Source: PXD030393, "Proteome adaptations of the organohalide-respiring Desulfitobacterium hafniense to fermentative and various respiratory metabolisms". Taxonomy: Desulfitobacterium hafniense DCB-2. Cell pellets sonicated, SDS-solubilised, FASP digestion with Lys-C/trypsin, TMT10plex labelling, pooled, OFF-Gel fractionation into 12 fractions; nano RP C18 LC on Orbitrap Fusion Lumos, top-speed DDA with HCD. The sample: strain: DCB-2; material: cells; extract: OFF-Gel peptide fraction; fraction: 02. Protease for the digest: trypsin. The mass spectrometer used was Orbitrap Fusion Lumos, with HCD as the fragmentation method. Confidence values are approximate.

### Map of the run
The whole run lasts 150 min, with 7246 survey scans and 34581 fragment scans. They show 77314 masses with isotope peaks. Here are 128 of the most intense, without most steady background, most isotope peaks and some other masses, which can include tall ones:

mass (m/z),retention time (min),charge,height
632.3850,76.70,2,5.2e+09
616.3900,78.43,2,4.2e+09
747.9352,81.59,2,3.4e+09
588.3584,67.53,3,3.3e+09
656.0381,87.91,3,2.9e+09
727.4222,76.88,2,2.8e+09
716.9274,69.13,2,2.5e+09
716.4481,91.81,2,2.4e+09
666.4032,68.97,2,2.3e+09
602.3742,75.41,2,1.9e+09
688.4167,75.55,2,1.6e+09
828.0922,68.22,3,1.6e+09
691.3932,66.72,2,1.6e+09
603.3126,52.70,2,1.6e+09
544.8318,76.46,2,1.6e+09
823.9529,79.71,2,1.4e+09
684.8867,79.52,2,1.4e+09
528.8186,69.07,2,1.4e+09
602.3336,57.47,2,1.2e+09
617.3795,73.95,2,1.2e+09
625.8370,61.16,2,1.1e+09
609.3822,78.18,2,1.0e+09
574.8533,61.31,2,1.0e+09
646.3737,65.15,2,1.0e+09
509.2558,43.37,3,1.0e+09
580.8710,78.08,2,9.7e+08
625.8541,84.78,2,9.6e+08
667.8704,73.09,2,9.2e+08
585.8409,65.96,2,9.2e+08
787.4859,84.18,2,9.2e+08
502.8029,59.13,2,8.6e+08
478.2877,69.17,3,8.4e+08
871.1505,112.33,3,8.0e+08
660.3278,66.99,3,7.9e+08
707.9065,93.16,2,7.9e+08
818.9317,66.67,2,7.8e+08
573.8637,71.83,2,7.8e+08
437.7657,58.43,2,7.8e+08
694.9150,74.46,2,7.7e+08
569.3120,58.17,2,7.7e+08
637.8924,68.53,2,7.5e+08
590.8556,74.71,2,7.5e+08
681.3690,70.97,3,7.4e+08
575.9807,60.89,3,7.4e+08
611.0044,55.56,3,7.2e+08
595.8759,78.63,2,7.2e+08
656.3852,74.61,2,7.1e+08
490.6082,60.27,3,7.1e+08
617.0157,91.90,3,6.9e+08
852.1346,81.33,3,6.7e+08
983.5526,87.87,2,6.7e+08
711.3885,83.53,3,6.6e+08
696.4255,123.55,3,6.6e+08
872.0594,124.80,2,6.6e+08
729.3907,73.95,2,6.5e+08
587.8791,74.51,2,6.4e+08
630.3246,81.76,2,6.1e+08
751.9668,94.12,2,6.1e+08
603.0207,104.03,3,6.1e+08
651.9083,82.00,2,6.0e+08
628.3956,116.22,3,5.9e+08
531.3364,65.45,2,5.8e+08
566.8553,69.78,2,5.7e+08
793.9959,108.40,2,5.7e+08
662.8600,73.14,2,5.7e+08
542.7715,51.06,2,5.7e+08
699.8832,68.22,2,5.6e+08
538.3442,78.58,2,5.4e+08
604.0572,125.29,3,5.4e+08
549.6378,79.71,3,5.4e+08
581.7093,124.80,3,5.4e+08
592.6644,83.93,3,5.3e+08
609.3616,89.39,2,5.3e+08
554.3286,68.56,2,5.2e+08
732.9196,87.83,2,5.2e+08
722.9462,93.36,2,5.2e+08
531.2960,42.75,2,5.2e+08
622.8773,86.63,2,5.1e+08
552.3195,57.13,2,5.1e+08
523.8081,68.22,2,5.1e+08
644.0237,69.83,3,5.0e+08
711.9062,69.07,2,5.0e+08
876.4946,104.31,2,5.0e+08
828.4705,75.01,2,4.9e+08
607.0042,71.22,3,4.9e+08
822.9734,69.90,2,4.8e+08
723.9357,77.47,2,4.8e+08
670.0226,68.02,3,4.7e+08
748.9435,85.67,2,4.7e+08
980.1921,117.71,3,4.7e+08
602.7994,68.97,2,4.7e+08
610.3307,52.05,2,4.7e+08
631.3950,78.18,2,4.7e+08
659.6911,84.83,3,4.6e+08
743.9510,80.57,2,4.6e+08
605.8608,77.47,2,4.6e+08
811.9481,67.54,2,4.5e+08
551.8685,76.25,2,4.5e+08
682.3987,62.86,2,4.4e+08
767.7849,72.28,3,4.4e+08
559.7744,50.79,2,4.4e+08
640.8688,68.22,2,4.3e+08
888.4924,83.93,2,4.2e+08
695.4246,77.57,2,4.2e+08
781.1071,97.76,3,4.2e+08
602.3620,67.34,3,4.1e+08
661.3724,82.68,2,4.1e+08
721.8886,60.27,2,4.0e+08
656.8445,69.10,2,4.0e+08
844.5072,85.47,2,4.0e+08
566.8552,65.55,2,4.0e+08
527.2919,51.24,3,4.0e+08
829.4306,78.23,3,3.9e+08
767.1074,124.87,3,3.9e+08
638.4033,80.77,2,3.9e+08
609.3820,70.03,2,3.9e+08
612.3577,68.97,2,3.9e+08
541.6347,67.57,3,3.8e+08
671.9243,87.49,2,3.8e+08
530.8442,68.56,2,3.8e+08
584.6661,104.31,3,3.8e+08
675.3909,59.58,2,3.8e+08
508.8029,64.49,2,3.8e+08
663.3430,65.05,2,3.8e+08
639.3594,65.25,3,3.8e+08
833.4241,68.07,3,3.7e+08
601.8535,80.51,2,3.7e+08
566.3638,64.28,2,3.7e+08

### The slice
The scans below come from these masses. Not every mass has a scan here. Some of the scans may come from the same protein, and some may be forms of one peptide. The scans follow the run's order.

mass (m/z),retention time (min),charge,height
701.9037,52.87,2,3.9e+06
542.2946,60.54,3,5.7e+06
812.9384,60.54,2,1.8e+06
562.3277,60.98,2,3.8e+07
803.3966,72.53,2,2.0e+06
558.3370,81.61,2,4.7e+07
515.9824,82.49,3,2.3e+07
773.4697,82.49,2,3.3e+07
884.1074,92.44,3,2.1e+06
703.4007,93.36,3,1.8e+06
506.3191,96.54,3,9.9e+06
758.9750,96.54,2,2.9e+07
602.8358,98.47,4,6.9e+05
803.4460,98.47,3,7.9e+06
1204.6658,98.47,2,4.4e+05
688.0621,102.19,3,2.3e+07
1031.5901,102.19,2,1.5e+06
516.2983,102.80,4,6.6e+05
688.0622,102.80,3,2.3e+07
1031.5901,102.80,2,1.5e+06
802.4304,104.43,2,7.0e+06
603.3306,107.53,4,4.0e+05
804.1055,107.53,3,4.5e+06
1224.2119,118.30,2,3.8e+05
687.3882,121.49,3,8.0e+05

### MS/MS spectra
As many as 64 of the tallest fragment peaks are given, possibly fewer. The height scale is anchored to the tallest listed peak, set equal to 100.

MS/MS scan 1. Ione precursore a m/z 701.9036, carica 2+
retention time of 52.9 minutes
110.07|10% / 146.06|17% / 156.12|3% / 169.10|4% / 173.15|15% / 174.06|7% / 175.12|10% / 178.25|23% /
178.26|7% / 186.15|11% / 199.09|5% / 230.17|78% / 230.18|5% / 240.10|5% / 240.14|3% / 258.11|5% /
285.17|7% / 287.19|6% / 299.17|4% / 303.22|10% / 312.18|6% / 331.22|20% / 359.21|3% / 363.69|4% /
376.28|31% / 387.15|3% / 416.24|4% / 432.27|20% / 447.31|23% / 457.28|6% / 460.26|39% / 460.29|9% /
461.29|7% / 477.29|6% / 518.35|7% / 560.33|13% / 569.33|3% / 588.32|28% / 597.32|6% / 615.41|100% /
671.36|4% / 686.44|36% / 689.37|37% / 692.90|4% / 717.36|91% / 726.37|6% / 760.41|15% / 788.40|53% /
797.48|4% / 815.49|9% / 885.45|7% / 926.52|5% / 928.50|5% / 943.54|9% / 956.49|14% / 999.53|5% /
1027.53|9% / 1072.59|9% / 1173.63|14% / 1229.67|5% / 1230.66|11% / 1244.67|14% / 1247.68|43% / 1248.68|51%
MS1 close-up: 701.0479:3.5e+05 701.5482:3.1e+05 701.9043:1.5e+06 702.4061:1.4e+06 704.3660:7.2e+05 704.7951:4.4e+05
Candidate: (+229.16)-TEQQ(+0.98)APAAK(+229.16)
Confidence in the match: high
From: Uncharacterized protein (Dhaf_0246, B8G0P5)
Interpreted peaks:
int. AP 169.10
cleaved tag 230.17
int. EQ-H2O 240.10
int. APA 240.14
int. EQ 258.11
a1 303.22
b1 331.22
y1 376.28
int. EQQ(+0.98) 387.15
a2 432.27
y2 447.31
b2 460.26
y3 518.35
a3 560.33
b3 588.32
y4 615.41
y5 686.44
a4 689.37
precursor-H2O^2 692.90
b4 717.36
a5 760.41
b5 788.40
y6 815.49
b6 885.45
y7-NH3 926.52
a7 928.50
y7 943.54
b7 956.49
a8 999.53
b8 1027.53
y8 1072.59

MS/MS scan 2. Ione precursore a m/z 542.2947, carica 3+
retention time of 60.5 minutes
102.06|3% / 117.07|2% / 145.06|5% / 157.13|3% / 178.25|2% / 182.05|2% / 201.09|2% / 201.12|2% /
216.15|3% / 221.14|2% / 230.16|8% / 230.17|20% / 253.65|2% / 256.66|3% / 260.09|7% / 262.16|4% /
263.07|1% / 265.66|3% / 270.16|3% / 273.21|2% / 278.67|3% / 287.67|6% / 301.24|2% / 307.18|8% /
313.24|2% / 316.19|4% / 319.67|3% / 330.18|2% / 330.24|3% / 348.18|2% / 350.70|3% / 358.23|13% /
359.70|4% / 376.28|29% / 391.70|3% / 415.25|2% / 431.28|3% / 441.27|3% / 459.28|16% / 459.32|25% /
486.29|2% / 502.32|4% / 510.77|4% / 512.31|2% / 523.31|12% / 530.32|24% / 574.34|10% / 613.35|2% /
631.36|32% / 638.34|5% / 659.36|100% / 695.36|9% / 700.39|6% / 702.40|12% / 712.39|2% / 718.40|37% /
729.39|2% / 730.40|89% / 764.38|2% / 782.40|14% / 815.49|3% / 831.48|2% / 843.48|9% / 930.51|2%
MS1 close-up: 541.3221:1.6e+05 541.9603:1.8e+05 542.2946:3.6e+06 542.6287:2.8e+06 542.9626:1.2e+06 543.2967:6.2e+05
Candidate: (+229.16)-QTAEAISGDM(+15.99)K(+229.16)
Confidence in the match: high
From: Methyl-accepting chemotaxis sensory transducer with Cache sensor (Dhaf_3311, B8G2H9)
Interpreted peaks:
imm E 102.06
int. SG-CO 117.07
int. SG 145.06
int. AE 201.09
int. IS 201.12
y2-CH4SO^2 230.16
cleaved tag 230.17
y2-NH3^2 253.65
int. SGD 260.09
y2^2 262.16
int. DM(+15.99) 263.07
y3-CH4SO^2 287.67
y4-CH4SO^2 316.19
y3^2 319.67
a1 330.24
y4^2 348.18
b1 358.23
y5-CH4SO^2 359.70
y1 376.28
y5^2 391.70
a2 431.28
b2-H2O 441.27
b2 459.28
y2-CH4SO 459.32
a3 502.32
b3-H2O 512.31
y2 523.31
b3 530.32
y3-CH4SO 574.34
a4 631.36
y3 638.34
b4 659.36
y4 695.36
a5 702.40
b5-H2O 712.39
y5-CH4SO 718.40
b5 730.40
y5-H2O 764.38
y5 782.40
a6 815.49
y6-CH4SO 831.48
b6 843.48
b7 930.51

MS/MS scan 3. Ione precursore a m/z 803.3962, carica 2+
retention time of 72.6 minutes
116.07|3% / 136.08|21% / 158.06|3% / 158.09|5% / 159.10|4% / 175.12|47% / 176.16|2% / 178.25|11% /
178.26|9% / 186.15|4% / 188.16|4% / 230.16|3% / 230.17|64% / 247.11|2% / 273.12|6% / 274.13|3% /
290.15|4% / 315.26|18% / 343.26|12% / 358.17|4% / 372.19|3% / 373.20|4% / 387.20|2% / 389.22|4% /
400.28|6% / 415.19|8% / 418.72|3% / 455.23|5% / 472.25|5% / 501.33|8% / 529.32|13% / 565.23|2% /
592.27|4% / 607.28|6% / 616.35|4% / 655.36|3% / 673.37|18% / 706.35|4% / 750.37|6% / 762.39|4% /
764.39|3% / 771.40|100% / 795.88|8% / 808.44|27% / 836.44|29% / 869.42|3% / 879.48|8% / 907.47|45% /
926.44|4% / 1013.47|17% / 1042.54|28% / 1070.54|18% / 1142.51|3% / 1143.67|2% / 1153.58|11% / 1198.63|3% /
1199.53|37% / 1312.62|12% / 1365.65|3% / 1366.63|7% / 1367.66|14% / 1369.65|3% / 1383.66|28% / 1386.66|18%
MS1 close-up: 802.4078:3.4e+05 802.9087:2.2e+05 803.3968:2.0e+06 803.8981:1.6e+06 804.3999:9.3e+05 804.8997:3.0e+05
Candidate: (+229.16)-IGESGYAYM(+15.99)VDR
Confidence in the match: high
From: Methyl-accepting chemotaxis sensory transducer with Cache sensor (Dhaf_3311, B8G2H9)
Interpreted peaks:
imm Y 136.08
y1-NH3 158.09
y1 175.12
cleaved tag 230.17
y2-NH3 273.12
y2 290.15
a1 315.26
b1 343.26
y3-NH3 372.19
y3 389.22
b2 400.28
y4-CH4SO 472.25
a3 501.33
b3 529.32
b4 616.35
b5-H2O 655.36
b5 673.37
y6-CH4SO 706.35
precursor-CH4SO^2 771.40
a6 808.44
b6 836.44
y7-CH4SO 869.42
a7 879.48
b7 907.47
y8-CH4SO 926.44
y9-CH4SO 1013.47
a8 1042.54
b8 1070.54
y10-CH4SO 1142.51
b9-CH4SO 1153.58
y11-CH4SO 1199.53

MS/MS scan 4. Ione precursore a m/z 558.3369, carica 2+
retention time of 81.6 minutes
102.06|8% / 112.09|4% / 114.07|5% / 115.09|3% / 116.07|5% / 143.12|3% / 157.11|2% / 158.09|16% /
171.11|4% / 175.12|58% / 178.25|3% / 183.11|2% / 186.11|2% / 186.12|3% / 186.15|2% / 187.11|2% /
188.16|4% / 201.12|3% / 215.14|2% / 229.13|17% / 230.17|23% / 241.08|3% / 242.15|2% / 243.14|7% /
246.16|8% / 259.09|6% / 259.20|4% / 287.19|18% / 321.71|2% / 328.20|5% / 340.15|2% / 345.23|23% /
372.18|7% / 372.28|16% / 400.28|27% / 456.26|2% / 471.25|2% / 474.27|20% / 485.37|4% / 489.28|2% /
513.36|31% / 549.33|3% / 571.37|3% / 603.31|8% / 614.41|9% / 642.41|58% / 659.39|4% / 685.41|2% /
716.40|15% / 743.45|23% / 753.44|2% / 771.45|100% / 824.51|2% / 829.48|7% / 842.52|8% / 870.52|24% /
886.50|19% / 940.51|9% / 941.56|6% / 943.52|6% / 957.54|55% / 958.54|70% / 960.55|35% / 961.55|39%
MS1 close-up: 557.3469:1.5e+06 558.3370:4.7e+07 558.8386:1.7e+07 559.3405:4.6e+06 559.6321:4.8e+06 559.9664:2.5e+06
Candidate: (+229.16)-GILEEVAR
Confidence in the match: high
From: Phenylalanine--tRNA ligase beta subunit (pheT, B8G0L9)
Interpreted peaks:
imm E 102.06
imm R-NH3 112.09
int. VA-CO 143.12
y1-H2O 157.11
y1-NH3 158.09
int. VA 171.11
y1 175.12
int. LE-CO 215.14
y2-NH3 229.13
cleaved tag 230.17
int. EE-H2O 241.08
int. LE 243.14
y2 246.16
int. EE 259.09
a1 259.20
b1 287.19
y3-NH3 328.20
y3 345.23
int. LEE 372.18
a2 372.28
b2 400.28
y4-H2O 456.26
int. LEEV 471.25
y4 474.27
a3 485.37
b3 513.36
precursor-H2O^2 549.33
y5 603.31
a4 614.41
b4 642.41
y6 716.40
a5 743.45
b5-H2O 753.44
b5 771.45
y7 829.48
a6 842.52
b6 870.52
b7 941.56

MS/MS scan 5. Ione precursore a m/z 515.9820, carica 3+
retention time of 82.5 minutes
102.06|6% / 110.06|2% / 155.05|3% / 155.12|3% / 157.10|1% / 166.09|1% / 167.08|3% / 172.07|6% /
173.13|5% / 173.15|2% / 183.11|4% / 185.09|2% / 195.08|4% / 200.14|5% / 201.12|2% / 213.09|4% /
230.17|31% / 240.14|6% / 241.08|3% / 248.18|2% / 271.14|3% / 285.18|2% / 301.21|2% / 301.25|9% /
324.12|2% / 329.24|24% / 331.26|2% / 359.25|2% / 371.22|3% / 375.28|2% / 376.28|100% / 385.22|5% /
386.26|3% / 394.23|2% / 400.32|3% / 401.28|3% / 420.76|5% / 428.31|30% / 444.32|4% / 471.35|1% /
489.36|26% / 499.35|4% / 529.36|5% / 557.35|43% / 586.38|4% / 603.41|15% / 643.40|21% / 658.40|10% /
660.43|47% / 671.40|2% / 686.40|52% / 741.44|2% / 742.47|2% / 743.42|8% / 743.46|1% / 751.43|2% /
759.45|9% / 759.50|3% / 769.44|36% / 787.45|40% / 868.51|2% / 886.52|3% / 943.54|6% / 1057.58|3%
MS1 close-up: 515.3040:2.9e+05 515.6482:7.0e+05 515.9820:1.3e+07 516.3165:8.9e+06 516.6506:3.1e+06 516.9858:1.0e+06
Candidate: (+229.16)-VVEETVGNIK(+229.16)
Confidence in the match: high
From: Methyl-accepting chemotaxis sensory transducer with Cache sensor (Dhaf_3311, B8G2H9)
Interpreted peaks:
imm E 102.06
int. VG 157.10
int. GN 172.07
int. TV-CO 173.13
int. TV-H2O 183.11
int. TV 201.12
cleaved tag 230.17
int. VGN 271.14
a1 301.25
b1 329.24
y1-NH3 359.25
y1 376.28
a2 400.32
b2 428.31
y2-H2O 471.35
y2 489.36
a3 529.36
b3 557.35
y3-NH3 586.38
y3 603.41
y4-NH3 643.40
a4 658.40
y4 660.43
b4 686.40
y5-NH3 742.47
a5 759.45
y5 759.50
b5-H2O 769.44
b5 787.45
b6-H2O 868.51
b6 886.52
b7 943.54
b8 1057.58

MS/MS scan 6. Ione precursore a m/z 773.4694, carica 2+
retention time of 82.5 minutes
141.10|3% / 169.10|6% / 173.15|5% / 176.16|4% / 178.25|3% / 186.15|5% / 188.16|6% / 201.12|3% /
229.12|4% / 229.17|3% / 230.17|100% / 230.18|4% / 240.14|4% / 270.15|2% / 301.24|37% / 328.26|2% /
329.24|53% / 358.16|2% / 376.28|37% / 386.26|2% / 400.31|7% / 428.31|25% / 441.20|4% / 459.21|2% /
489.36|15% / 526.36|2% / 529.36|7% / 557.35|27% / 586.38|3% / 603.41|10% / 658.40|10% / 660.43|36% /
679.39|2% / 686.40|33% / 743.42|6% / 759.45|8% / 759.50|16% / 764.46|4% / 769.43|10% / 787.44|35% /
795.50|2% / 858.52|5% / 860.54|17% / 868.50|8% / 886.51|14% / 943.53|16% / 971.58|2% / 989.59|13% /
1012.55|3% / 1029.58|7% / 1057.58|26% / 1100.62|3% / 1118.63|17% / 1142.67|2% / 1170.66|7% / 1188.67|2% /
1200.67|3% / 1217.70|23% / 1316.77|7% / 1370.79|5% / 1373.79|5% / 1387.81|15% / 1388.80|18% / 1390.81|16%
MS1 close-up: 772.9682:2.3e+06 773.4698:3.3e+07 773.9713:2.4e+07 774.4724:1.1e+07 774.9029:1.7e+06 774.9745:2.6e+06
The same neutral mass as scan 5, in a different charge state and at about the same time. Recurring here: that scan's b6, b7, b8, y1, y2, y3, y4 and y5.
Candidate: (+229.16)-VVEETVGNIK(+229.16)
Confidence in the match: high
From: Methyl-accepting chemotaxis sensory transducer with Cache sensor (Dhaf_3311, B8G2H9)
Interpreted peaks:
int. TV 201.12
int. VE 229.12
cleaved tag 230.17
a1 301.24
b1 329.24
int. VEE 358.16
y1 376.28
a2 400.31
b2 428.31
int. VEET 459.21
y2 489.36
a3 529.36
b3 557.35
y3-NH3 586.38
y3 603.41
a4 658.40
y4 660.43
b4 686.40
a5 759.45
y5 759.50
precursor-H2O^2 764.46
b5-H2O 769.43
b5 787.44
a6 858.52
y6 860.54
b6-H2O 868.50
b6 886.51
b7 943.53
y7-H2O 971.58
y7 989.59
a8 1029.58
b8 1057.58
y8-H2O 1100.62
y8 1118.63
a9 1142.67
b9 1170.66
y9-NH3 1200.67
y9 1217.70

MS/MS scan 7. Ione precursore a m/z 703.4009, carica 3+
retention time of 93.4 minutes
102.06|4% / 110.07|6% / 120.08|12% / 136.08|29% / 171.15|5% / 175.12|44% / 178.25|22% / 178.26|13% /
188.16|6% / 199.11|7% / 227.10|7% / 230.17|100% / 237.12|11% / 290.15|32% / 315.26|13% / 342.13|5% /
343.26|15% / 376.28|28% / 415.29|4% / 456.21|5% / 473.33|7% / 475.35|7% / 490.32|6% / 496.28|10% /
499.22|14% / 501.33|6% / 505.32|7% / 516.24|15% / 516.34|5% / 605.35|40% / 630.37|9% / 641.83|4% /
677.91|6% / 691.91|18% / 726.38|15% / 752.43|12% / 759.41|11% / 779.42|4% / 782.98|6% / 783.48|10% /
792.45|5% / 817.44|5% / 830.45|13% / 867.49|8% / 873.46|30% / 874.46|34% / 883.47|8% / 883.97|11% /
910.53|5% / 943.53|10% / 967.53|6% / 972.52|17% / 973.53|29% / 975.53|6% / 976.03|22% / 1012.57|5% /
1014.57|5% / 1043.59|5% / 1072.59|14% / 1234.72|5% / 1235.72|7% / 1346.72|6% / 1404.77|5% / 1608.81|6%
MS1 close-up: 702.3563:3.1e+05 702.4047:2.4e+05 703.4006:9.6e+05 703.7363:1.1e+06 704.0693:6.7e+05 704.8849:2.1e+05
Candidate: (+229.16)-IFDVYTGK(+229.16)PIPEDR
Confidence in the match: high
From: Phenylalanine--tRNA ligase beta subunit (pheT, B8G0L9)
Interpreted peaks:
imm E 102.06
imm F 120.08
imm Y 136.08
y1 175.12
cleaved tag 230.17
y2 290.15
a1 315.26
int. PED 342.13
b1 343.26
b2 490.32
y4-NH3 499.22
y4 516.24
int. TGK(+229.16) 516.34
b3 605.35
b8^2 691.91
y6 726.38
y11^2 752.43
b5 867.49
y13^2 883.47
y13^2 M+1 883.97
b13^2 967.53
y10 1404.77

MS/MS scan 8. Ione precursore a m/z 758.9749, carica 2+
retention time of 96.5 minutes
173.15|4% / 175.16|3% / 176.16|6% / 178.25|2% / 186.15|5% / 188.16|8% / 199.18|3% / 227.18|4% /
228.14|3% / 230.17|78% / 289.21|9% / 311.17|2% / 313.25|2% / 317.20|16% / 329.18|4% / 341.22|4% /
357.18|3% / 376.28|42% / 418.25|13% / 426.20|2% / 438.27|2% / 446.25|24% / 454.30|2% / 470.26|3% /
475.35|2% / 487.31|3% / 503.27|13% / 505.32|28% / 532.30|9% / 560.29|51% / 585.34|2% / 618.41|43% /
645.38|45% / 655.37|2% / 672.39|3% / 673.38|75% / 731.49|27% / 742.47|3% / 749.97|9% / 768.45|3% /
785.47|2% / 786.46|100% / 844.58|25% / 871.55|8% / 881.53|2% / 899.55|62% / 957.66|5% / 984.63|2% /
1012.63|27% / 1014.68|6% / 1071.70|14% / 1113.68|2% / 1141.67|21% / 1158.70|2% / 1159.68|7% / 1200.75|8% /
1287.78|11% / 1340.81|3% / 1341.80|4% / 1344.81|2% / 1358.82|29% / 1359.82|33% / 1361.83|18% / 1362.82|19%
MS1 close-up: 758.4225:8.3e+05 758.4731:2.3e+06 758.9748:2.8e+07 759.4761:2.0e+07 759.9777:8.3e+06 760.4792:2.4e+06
Candidate: (+229.16)-SEGGILILEK(+229.16)
Confidence in the match: high
From: Phenylalanine--tRNA ligase beta subunit (pheT, B8G0L9)
Interpreted peaks:
int. IL-CO 199.18
int. IL 227.18
int. GGI 228.14
cleaved tag 230.17
a1 289.21
b1 317.20
int. GGIL 341.22
int. EGGI 357.18
y1 376.28
a2 418.25
b2 446.25
y2-H2O 487.31
b3 503.27
y2 505.32
a4 532.30
b4 560.29
y3 618.41
a5 645.38
b5-H2O 655.37
b5 673.38
y4 731.49
precursor-H2O^2 749.97
b6-H2O 768.45
b6 786.46
y5 844.58
a7 871.55
b7-H2O 881.53
b7 899.55
y6 957.66
a8 984.63
b8 1012.63
y7 1014.68
y8 1071.70
a9 1113.68
b9 1141.67
y9 1200.75

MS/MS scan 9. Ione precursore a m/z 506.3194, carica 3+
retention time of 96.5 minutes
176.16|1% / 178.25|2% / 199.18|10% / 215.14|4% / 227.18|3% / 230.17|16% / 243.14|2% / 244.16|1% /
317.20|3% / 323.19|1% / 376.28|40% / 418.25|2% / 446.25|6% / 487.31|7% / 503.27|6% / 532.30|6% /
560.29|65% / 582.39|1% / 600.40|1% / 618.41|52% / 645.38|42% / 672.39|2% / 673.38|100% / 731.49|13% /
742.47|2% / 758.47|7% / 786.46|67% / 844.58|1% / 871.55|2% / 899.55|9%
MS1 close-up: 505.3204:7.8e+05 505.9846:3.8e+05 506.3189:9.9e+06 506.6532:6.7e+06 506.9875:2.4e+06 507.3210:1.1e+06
The same neutral mass as scan 8, at another charge and at about the same time. Recurring here: that scan's b4, b5, b6, b7, y1, y3, y4 and y5.
Candidate: (+229.16)-SEGGILILEK(+229.16)
Confidence in the match: high
From: Phenylalanine--tRNA ligase beta subunit (pheT, B8G0L9)
Interpreted peaks:
int. IL-CO 199.18
int. LE-CO 215.14
int. IL 227.18
cleaved tag 230.17
int. LE 243.14
y2-H2O^2 244.16
b1 317.20
y1 376.28
a2 418.25
b2 446.25
y2-H2O 487.31
b3 503.27
a4 532.30
b4 560.29
y3-H2O 600.40
y3 618.41
a5 645.38
b5 673.38
y4 731.49
a6 758.47
b6 786.46
y5 844.58
a7 871.55
b7 899.55

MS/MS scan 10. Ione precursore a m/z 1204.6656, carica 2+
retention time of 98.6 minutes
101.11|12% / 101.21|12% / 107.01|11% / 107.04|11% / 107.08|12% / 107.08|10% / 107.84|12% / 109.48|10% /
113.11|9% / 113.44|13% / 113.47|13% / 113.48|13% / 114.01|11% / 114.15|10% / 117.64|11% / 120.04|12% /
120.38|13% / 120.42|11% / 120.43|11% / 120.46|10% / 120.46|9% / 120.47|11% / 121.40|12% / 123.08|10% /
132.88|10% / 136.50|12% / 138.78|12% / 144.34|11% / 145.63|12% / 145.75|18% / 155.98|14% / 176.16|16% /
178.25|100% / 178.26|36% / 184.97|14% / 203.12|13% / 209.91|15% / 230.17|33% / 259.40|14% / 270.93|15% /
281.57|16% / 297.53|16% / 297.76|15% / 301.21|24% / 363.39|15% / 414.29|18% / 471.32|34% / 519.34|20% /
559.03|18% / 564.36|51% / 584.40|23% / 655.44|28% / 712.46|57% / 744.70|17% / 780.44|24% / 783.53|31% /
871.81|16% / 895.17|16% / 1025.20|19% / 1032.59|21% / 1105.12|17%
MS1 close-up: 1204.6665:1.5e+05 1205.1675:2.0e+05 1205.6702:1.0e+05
Candidate: (+229.16)-ALGLAGVM(+15.99)GGLNSEITDSTK(+229.16)
Confidence in the match: fairly high
From: Phenylalanine--tRNA ligase beta subunit (pheT, B8G0L9)
Interpreted peaks:
cleaved tag 230.17
b1 301.21
b2 414.29
b3 471.32
y3 564.36
b4 584.40
b5 655.44
b6 712.46
y5 780.44

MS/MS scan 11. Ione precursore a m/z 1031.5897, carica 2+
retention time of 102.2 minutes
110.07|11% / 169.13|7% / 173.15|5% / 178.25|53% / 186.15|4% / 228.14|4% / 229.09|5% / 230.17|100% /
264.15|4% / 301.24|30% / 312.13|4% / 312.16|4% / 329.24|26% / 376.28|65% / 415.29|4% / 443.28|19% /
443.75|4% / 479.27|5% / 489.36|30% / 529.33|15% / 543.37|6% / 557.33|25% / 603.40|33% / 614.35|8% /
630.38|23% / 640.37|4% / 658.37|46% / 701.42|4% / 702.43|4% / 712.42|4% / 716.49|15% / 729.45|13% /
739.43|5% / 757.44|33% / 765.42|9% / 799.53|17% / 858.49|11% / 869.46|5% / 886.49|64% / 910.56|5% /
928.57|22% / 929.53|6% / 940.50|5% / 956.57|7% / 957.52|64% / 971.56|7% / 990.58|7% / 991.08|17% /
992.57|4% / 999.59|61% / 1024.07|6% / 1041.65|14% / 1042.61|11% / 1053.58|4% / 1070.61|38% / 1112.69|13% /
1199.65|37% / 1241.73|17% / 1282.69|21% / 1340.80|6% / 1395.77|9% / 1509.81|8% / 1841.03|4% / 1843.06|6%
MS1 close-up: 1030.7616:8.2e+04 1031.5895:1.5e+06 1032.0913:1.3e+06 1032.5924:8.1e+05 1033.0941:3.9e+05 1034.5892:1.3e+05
Candidate: (+229.16)-VNNTVEAIEM(+15.99)INIK(+229.16)
Confidence in the match: high
From: Methyl-accepting chemotaxis sensory transducer with Cache sensor (Dhaf_3311, B8G2H9)
Interpreted peaks:
int. IN 228.14
int. NN 229.09
cleaved tag 230.17
a1 301.24
b1 329.24
y1 376.28
a2 415.29
b2 443.28
y2 489.36
a3 529.33
b3 557.33
y3 603.40
a4 630.38
b4-H2O 640.37
b4 658.37
y4 716.49
a5 729.45
b5-H2O 739.43
b5 757.44
y5-CH4SO 799.53
a6 858.49
b6-NH3 869.46
b6 886.49
y6-CH4SO 928.57
a7 929.53
b7-NH3 940.50
b7 957.52
y6 992.57
precursor-CH4SO^2 999.59
y7-CH4SO 1041.65
a8 1042.61
b8-NH3 1053.58
b8 1070.61
y8-CH4SO 1112.69
b9 1199.65
y9-CH4SO 1241.73
b10-CH4SO 1282.69
y10-CH4SO 1340.80
b11-CH4SO 1395.77
b12-CH4SO 1509.81

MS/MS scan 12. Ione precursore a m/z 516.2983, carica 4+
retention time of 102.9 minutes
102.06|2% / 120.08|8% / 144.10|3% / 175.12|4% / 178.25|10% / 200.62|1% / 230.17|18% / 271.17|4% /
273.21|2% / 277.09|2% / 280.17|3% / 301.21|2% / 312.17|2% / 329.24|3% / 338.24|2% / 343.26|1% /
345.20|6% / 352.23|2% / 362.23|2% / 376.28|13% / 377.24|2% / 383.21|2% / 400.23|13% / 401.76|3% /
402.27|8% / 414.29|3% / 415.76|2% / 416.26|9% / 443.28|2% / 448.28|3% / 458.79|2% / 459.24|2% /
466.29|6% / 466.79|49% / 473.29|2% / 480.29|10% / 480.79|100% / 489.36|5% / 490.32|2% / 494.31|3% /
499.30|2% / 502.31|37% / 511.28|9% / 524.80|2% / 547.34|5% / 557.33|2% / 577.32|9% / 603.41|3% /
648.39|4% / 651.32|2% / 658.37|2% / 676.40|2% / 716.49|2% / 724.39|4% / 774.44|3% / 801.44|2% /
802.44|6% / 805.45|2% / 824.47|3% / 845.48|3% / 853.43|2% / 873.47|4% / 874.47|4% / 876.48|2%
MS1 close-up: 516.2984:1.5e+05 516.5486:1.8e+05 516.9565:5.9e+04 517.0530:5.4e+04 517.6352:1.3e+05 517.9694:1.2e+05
The same neutral mass as scan 11, at another charge. Shared peaks include scan 11's b1, b2, b3, b4, y1, y2, y3 and y4.
Candidate: (+229.16)-VNNTVEAIEM(+15.99)INIK(+229.16)
Confidence in the match: fairly high
From: Methyl-accepting chemotaxis sensory transducer with Cache sensor (Dhaf_3311, B8G2H9)
Interpreted peaks:
imm E 102.06
cleaved tag 230.17
b1 329.24
y1 376.28
b2 443.28
y2 489.36
b3 557.33
y3 603.41
b4 658.37
y4 716.49
y12-H2O^2 801.44

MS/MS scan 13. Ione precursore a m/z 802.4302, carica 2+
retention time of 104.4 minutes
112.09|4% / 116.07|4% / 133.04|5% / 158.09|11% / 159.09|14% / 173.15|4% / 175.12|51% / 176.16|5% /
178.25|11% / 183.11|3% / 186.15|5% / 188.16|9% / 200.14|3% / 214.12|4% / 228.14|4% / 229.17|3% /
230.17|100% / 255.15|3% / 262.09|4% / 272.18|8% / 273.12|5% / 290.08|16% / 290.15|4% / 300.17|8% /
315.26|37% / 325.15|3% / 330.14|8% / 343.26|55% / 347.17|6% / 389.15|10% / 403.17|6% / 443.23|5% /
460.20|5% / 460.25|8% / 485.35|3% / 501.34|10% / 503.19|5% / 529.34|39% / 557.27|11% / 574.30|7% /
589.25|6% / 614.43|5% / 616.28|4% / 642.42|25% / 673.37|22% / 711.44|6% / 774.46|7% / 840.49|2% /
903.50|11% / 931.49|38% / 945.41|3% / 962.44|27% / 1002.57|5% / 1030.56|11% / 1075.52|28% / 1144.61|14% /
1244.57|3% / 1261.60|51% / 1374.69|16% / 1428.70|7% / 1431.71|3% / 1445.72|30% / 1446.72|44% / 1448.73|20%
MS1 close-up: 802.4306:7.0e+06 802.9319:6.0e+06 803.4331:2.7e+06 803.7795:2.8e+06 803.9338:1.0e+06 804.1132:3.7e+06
Candidate: (+229.16)-LWIC(+57.02)EVNLGDR
Confidence in the match: high
From: Phenylalanine--tRNA ligase beta subunit (pheT, B8G0L9)
Interpreted peaks:
imm R-NH3 112.09
imm C(cam) 133.04
y1-NH3 158.09
imm W 159.09
y1 175.12
int. NL-CO 200.14
int. VN 214.12
int. NL 228.14
cleaved tag 230.17
int. C(+57.02)E-CO 262.09
int. WI-CO 272.18
y2-NH3 273.12
int. C(+57.02)E 290.08
y2 290.15
int. WI 300.17
a1 315.26
y3-NH3 330.14
b1 343.26
y3 347.17
int. C(+57.02)EV 389.15
int. IC(+57.02)E 403.17
y4-NH3 443.23
int. WIC(+57.02) 460.20
y4 460.25
a2 501.34
int. C(+57.02)EVN 503.19
b2 529.34
y5-NH3 557.27
y5 574.30
int. WIC(+57.02)E 589.25
a3 614.43
b3 642.42
y6 673.37
a5 903.50
b5 931.49
y8-NH3 945.41
y8 962.44
a6 1002.57
b6 1030.56
y9 1075.52
b7 1144.61
y10-NH3 1244.57
y10 1261.60

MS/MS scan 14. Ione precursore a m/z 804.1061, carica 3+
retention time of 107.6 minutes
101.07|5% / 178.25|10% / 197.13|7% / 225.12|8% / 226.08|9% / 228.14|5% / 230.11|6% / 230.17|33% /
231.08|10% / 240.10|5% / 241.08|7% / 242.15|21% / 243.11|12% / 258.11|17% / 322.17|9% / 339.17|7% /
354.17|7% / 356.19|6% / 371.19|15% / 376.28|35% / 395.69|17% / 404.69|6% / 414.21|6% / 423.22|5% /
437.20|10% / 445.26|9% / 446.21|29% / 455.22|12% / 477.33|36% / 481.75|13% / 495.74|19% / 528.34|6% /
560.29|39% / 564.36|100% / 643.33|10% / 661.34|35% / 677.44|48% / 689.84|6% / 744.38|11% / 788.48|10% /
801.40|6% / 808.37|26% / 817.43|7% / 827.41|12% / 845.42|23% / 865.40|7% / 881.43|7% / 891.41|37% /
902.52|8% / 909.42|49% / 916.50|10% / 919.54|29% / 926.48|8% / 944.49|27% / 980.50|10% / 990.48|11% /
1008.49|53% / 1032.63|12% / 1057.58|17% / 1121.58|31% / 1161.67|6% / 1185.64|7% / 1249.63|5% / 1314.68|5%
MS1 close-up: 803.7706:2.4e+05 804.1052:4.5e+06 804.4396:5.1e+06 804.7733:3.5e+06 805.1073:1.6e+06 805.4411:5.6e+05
Candidate: (+229.16)-SQDTM(+15.99)TVLQELNQLSTK(+229.16)
Confidence in the match: high
From: Methyl-accepting chemotaxis sensory transducer with Cache sensor (Dhaf_3311, B8G2H9)
Interpreted peaks:
imm Q 101.07
int. LN 228.14
int. QE-CO 230.11
cleaved tag 230.17
int. QE-H2O 240.10
int. LQ 242.15
int. NQ 243.11
int. QE 258.11
int. LNQ 356.19
int. LQE 371.19
y1 376.28
b2 445.26
y2 477.33
b3 560.29
y3 564.36
b4-H2O 643.33
b4 661.34
y4 677.44
b5-CH4SO 744.38
y5-NH3 788.48
b5 808.37
b6-CH4SO 845.42
a6 881.43
b6-H2O 891.41
y6-NH3 902.52
b6 909.42
y6 919.54
b7-CH4SO 944.49
a7 980.50
b7-H2O 990.48
b7 1008.49
y7 1032.63
b8-CH4SO 1057.58
b8 1121.58
y8 1161.67
b9-CH4SO 1185.64
b9 1249.63
b10-CH4SO 1314.68

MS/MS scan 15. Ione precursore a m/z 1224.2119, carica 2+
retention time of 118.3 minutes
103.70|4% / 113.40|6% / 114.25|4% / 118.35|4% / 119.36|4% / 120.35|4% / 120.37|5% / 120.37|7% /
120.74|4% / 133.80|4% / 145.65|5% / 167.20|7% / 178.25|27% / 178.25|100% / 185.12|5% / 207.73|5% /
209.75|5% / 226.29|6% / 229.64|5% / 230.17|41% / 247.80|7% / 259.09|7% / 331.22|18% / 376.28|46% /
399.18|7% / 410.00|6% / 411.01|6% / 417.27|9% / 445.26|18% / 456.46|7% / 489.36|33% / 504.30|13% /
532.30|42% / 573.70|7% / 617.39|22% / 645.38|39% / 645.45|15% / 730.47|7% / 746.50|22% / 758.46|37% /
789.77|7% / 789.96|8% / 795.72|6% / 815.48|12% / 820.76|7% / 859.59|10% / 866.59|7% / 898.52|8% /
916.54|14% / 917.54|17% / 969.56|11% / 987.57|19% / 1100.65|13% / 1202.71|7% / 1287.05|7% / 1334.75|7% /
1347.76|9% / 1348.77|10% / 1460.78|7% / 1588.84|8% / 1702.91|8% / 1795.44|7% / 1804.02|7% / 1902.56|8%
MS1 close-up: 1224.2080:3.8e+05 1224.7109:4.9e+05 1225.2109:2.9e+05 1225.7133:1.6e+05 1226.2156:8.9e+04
Candidate: (+229.16)-TNSLLGTALTEEEITGVLK(+229.16)
Confidence in the match: high
From: Phenylalanine--tRNA ligase beta subunit (pheT, B8G0L9)
Interpreted peaks:
cleaved tag 230.17
int. EE 259.09
b1 331.22
y1 376.28
a2 417.27
b2 445.26
y2 489.36
a3 504.30
b3 532.30
a4 617.39
b4 645.38
y4 645.45
a5 730.47
y5 746.50
b5 758.46
b6 815.48
y6 859.59
b7-H2O 898.52
b7 916.54
b7 M+1 917.54
b8-H2O 969.56
b8 987.57
b9 1100.65
y10 1347.76
y10 M+1 1348.77
b13 1588.84

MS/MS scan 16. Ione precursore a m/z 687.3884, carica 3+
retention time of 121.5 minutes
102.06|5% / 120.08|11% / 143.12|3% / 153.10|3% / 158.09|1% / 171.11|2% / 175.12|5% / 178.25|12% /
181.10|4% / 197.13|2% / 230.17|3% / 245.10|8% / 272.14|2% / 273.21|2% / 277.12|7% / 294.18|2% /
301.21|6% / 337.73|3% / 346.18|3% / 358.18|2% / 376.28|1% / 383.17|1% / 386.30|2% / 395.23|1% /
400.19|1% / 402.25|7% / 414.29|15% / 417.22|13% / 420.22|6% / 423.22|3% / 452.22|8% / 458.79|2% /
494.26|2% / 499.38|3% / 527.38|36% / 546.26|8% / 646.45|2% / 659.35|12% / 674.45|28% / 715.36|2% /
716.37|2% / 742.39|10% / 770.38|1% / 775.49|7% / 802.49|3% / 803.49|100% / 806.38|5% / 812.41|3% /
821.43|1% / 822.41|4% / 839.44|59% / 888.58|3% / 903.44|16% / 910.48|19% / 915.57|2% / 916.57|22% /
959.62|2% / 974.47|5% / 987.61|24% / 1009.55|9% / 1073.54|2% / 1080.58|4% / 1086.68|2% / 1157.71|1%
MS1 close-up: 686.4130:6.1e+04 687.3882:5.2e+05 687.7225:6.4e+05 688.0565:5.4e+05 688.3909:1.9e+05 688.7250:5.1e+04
Candidate: (+229.16)-ALIFELAVAPM(+15.99)LEAGNR
Confidence in the match: high
From: Phenylalanine--tRNA ligase beta subunit (pheT, B8G0L9)
Interpreted peaks:
imm E 102.06
imm F 120.08
int. AV-CO 143.12
y1-NH3 158.09
int. AV 171.11
y1 175.12
cleaved tag 230.17
int. PM(+15.99) 245.10
y2-NH3 272.14
a1 273.21
int. FE 277.12
b1 301.21
y3 346.18
int. PM(+15.99)L 358.18
a2 386.30
y4-NH3 400.19
b2 414.29
y4 417.22
y8-CH4SO^2 420.22
y8^2 452.22
a3 499.38
b3 527.38
y5 546.26
a4 646.45
y6 659.35
b4 674.45
y7-CH4SO 742.39
a5 775.49
b5 803.49
y7 806.38
y8-CH4SO 839.44
a6 888.58
y8 903.44
y9-CH4SO 910.48
b6 916.57
a7 959.62
y9 974.47
b7 987.61
y10-CH4SO 1009.55
y10 1073.54
y11-CH4SO 1080.58
b8 1086.68
b9 1157.71

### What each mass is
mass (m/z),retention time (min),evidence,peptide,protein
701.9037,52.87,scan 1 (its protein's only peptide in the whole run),(+229.16)-TEQQ(+0.98)APAAK(+229.16),Uncharacterized protein (B8G0P5) (rests on one peptide)
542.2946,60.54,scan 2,(+229.16)-QTAEAISGDM(+15.99)K(+229.16),Methyl-accepting chemotaxis sensory transducer with Cache sensor (B8G2H9)
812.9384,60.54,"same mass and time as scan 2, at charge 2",(+229.16)-QTAEAISGDM(+15.99)K(+229.16),Methyl-accepting chemotaxis sensory transducer with Cache sensor (B8G2H9)
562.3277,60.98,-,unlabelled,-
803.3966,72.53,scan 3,(+229.16)-IGESGYAYM(+15.99)VDR,Methyl-accepting chemotaxis sensory transducer with Cache sensor (B8G2H9)
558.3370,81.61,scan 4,(+229.16)-GILEEVAR,pheT
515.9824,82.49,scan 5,(+229.16)-VVEETVGNIK(+229.16),Methyl-accepting chemotaxis sensory transducer with Cache sensor (B8G2H9)
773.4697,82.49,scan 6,(+229.16)-VVEETVGNIK(+229.16),Methyl-accepting chemotaxis sensory transducer with Cache sensor (B8G2H9)
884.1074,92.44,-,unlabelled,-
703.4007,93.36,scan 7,(+229.16)-IFDVYTGK(+229.16)PIPEDR,pheT
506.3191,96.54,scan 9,(+229.16)-SEGGILILEK(+229.16),pheT
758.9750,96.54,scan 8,(+229.16)-SEGGILILEK(+229.16),pheT
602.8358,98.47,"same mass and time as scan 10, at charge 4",(+229.16)-ALGLAGVM(+15.99)GGLNSEITDSTK(+229.16),pheT
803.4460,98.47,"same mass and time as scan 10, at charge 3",(+229.16)-ALGLAGVM(+15.99)GGLNSEITDSTK(+229.16),pheT
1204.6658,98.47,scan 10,(+229.16)-ALGLAGVM(+15.99)GGLNSEITDSTK(+229.16),pheT
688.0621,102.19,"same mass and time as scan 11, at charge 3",(+229.16)-VNNTVEAIEM(+15.99)INIK(+229.16),Methyl-accepting chemotaxis sensory transducer with Cache sensor (B8G2H9)
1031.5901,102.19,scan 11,(+229.16)-VNNTVEAIEM(+15.99)INIK(+229.16),Methyl-accepting chemotaxis sensory transducer with Cache sensor (B8G2H9)
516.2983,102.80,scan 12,(+229.16)-VNNTVEAIEM(+15.99)INIK(+229.16),Methyl-accepting chemotaxis sensory transducer with Cache sensor (B8G2H9)
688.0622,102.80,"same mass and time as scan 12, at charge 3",(+229.16)-VNNTVEAIEM(+15.99)INIK(+229.16),Methyl-accepting chemotaxis sensory transducer with Cache sensor (B8G2H9)
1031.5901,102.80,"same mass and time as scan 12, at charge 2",(+229.16)-VNNTVEAIEM(+15.99)INIK(+229.16),Methyl-accepting chemotaxis sensory transducer with Cache sensor (B8G2H9)
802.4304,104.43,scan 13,(+229.16)-LWIC(+57.02)EVNLGDR,pheT
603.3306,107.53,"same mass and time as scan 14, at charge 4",(+229.16)-SQDTM(+15.99)TVLQELNQLSTK(+229.16),Methyl-accepting chemotaxis sensory transducer with Cache sensor (B8G2H9)
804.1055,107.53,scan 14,(+229.16)-SQDTM(+15.99)TVLQELNQLSTK(+229.16),Methyl-accepting chemotaxis sensory transducer with Cache sensor (B8G2H9)
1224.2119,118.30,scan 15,(+229.16)-TNSLLGTALTEEEITGVLK(+229.16),pheT
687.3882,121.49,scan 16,(+229.16)-ALIFELAVAPM(+15.99)LEAGNR,pheT

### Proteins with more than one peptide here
- Scans 2, 3, 5, 6, 11, 12 and 14: 5 peptides of Methyl-accepting chemotaxis sensory transducer with Cache sensor (Dhaf_3311, B8G2H9). These scans cover residues 75-85, 220-231, 475-505 and 607-616 of its 695 residues.
- Scans 4, 7, 8, 9, 10, 13, 15 and 16: 7 peptides of Phenylalanine--tRNA ligase beta subunit (pheT, B8G0L9). These scans cover residues 62-72, 135-144, 318-337, 419-437, 625-632, 683-699 and 746-759 of its 801 residues.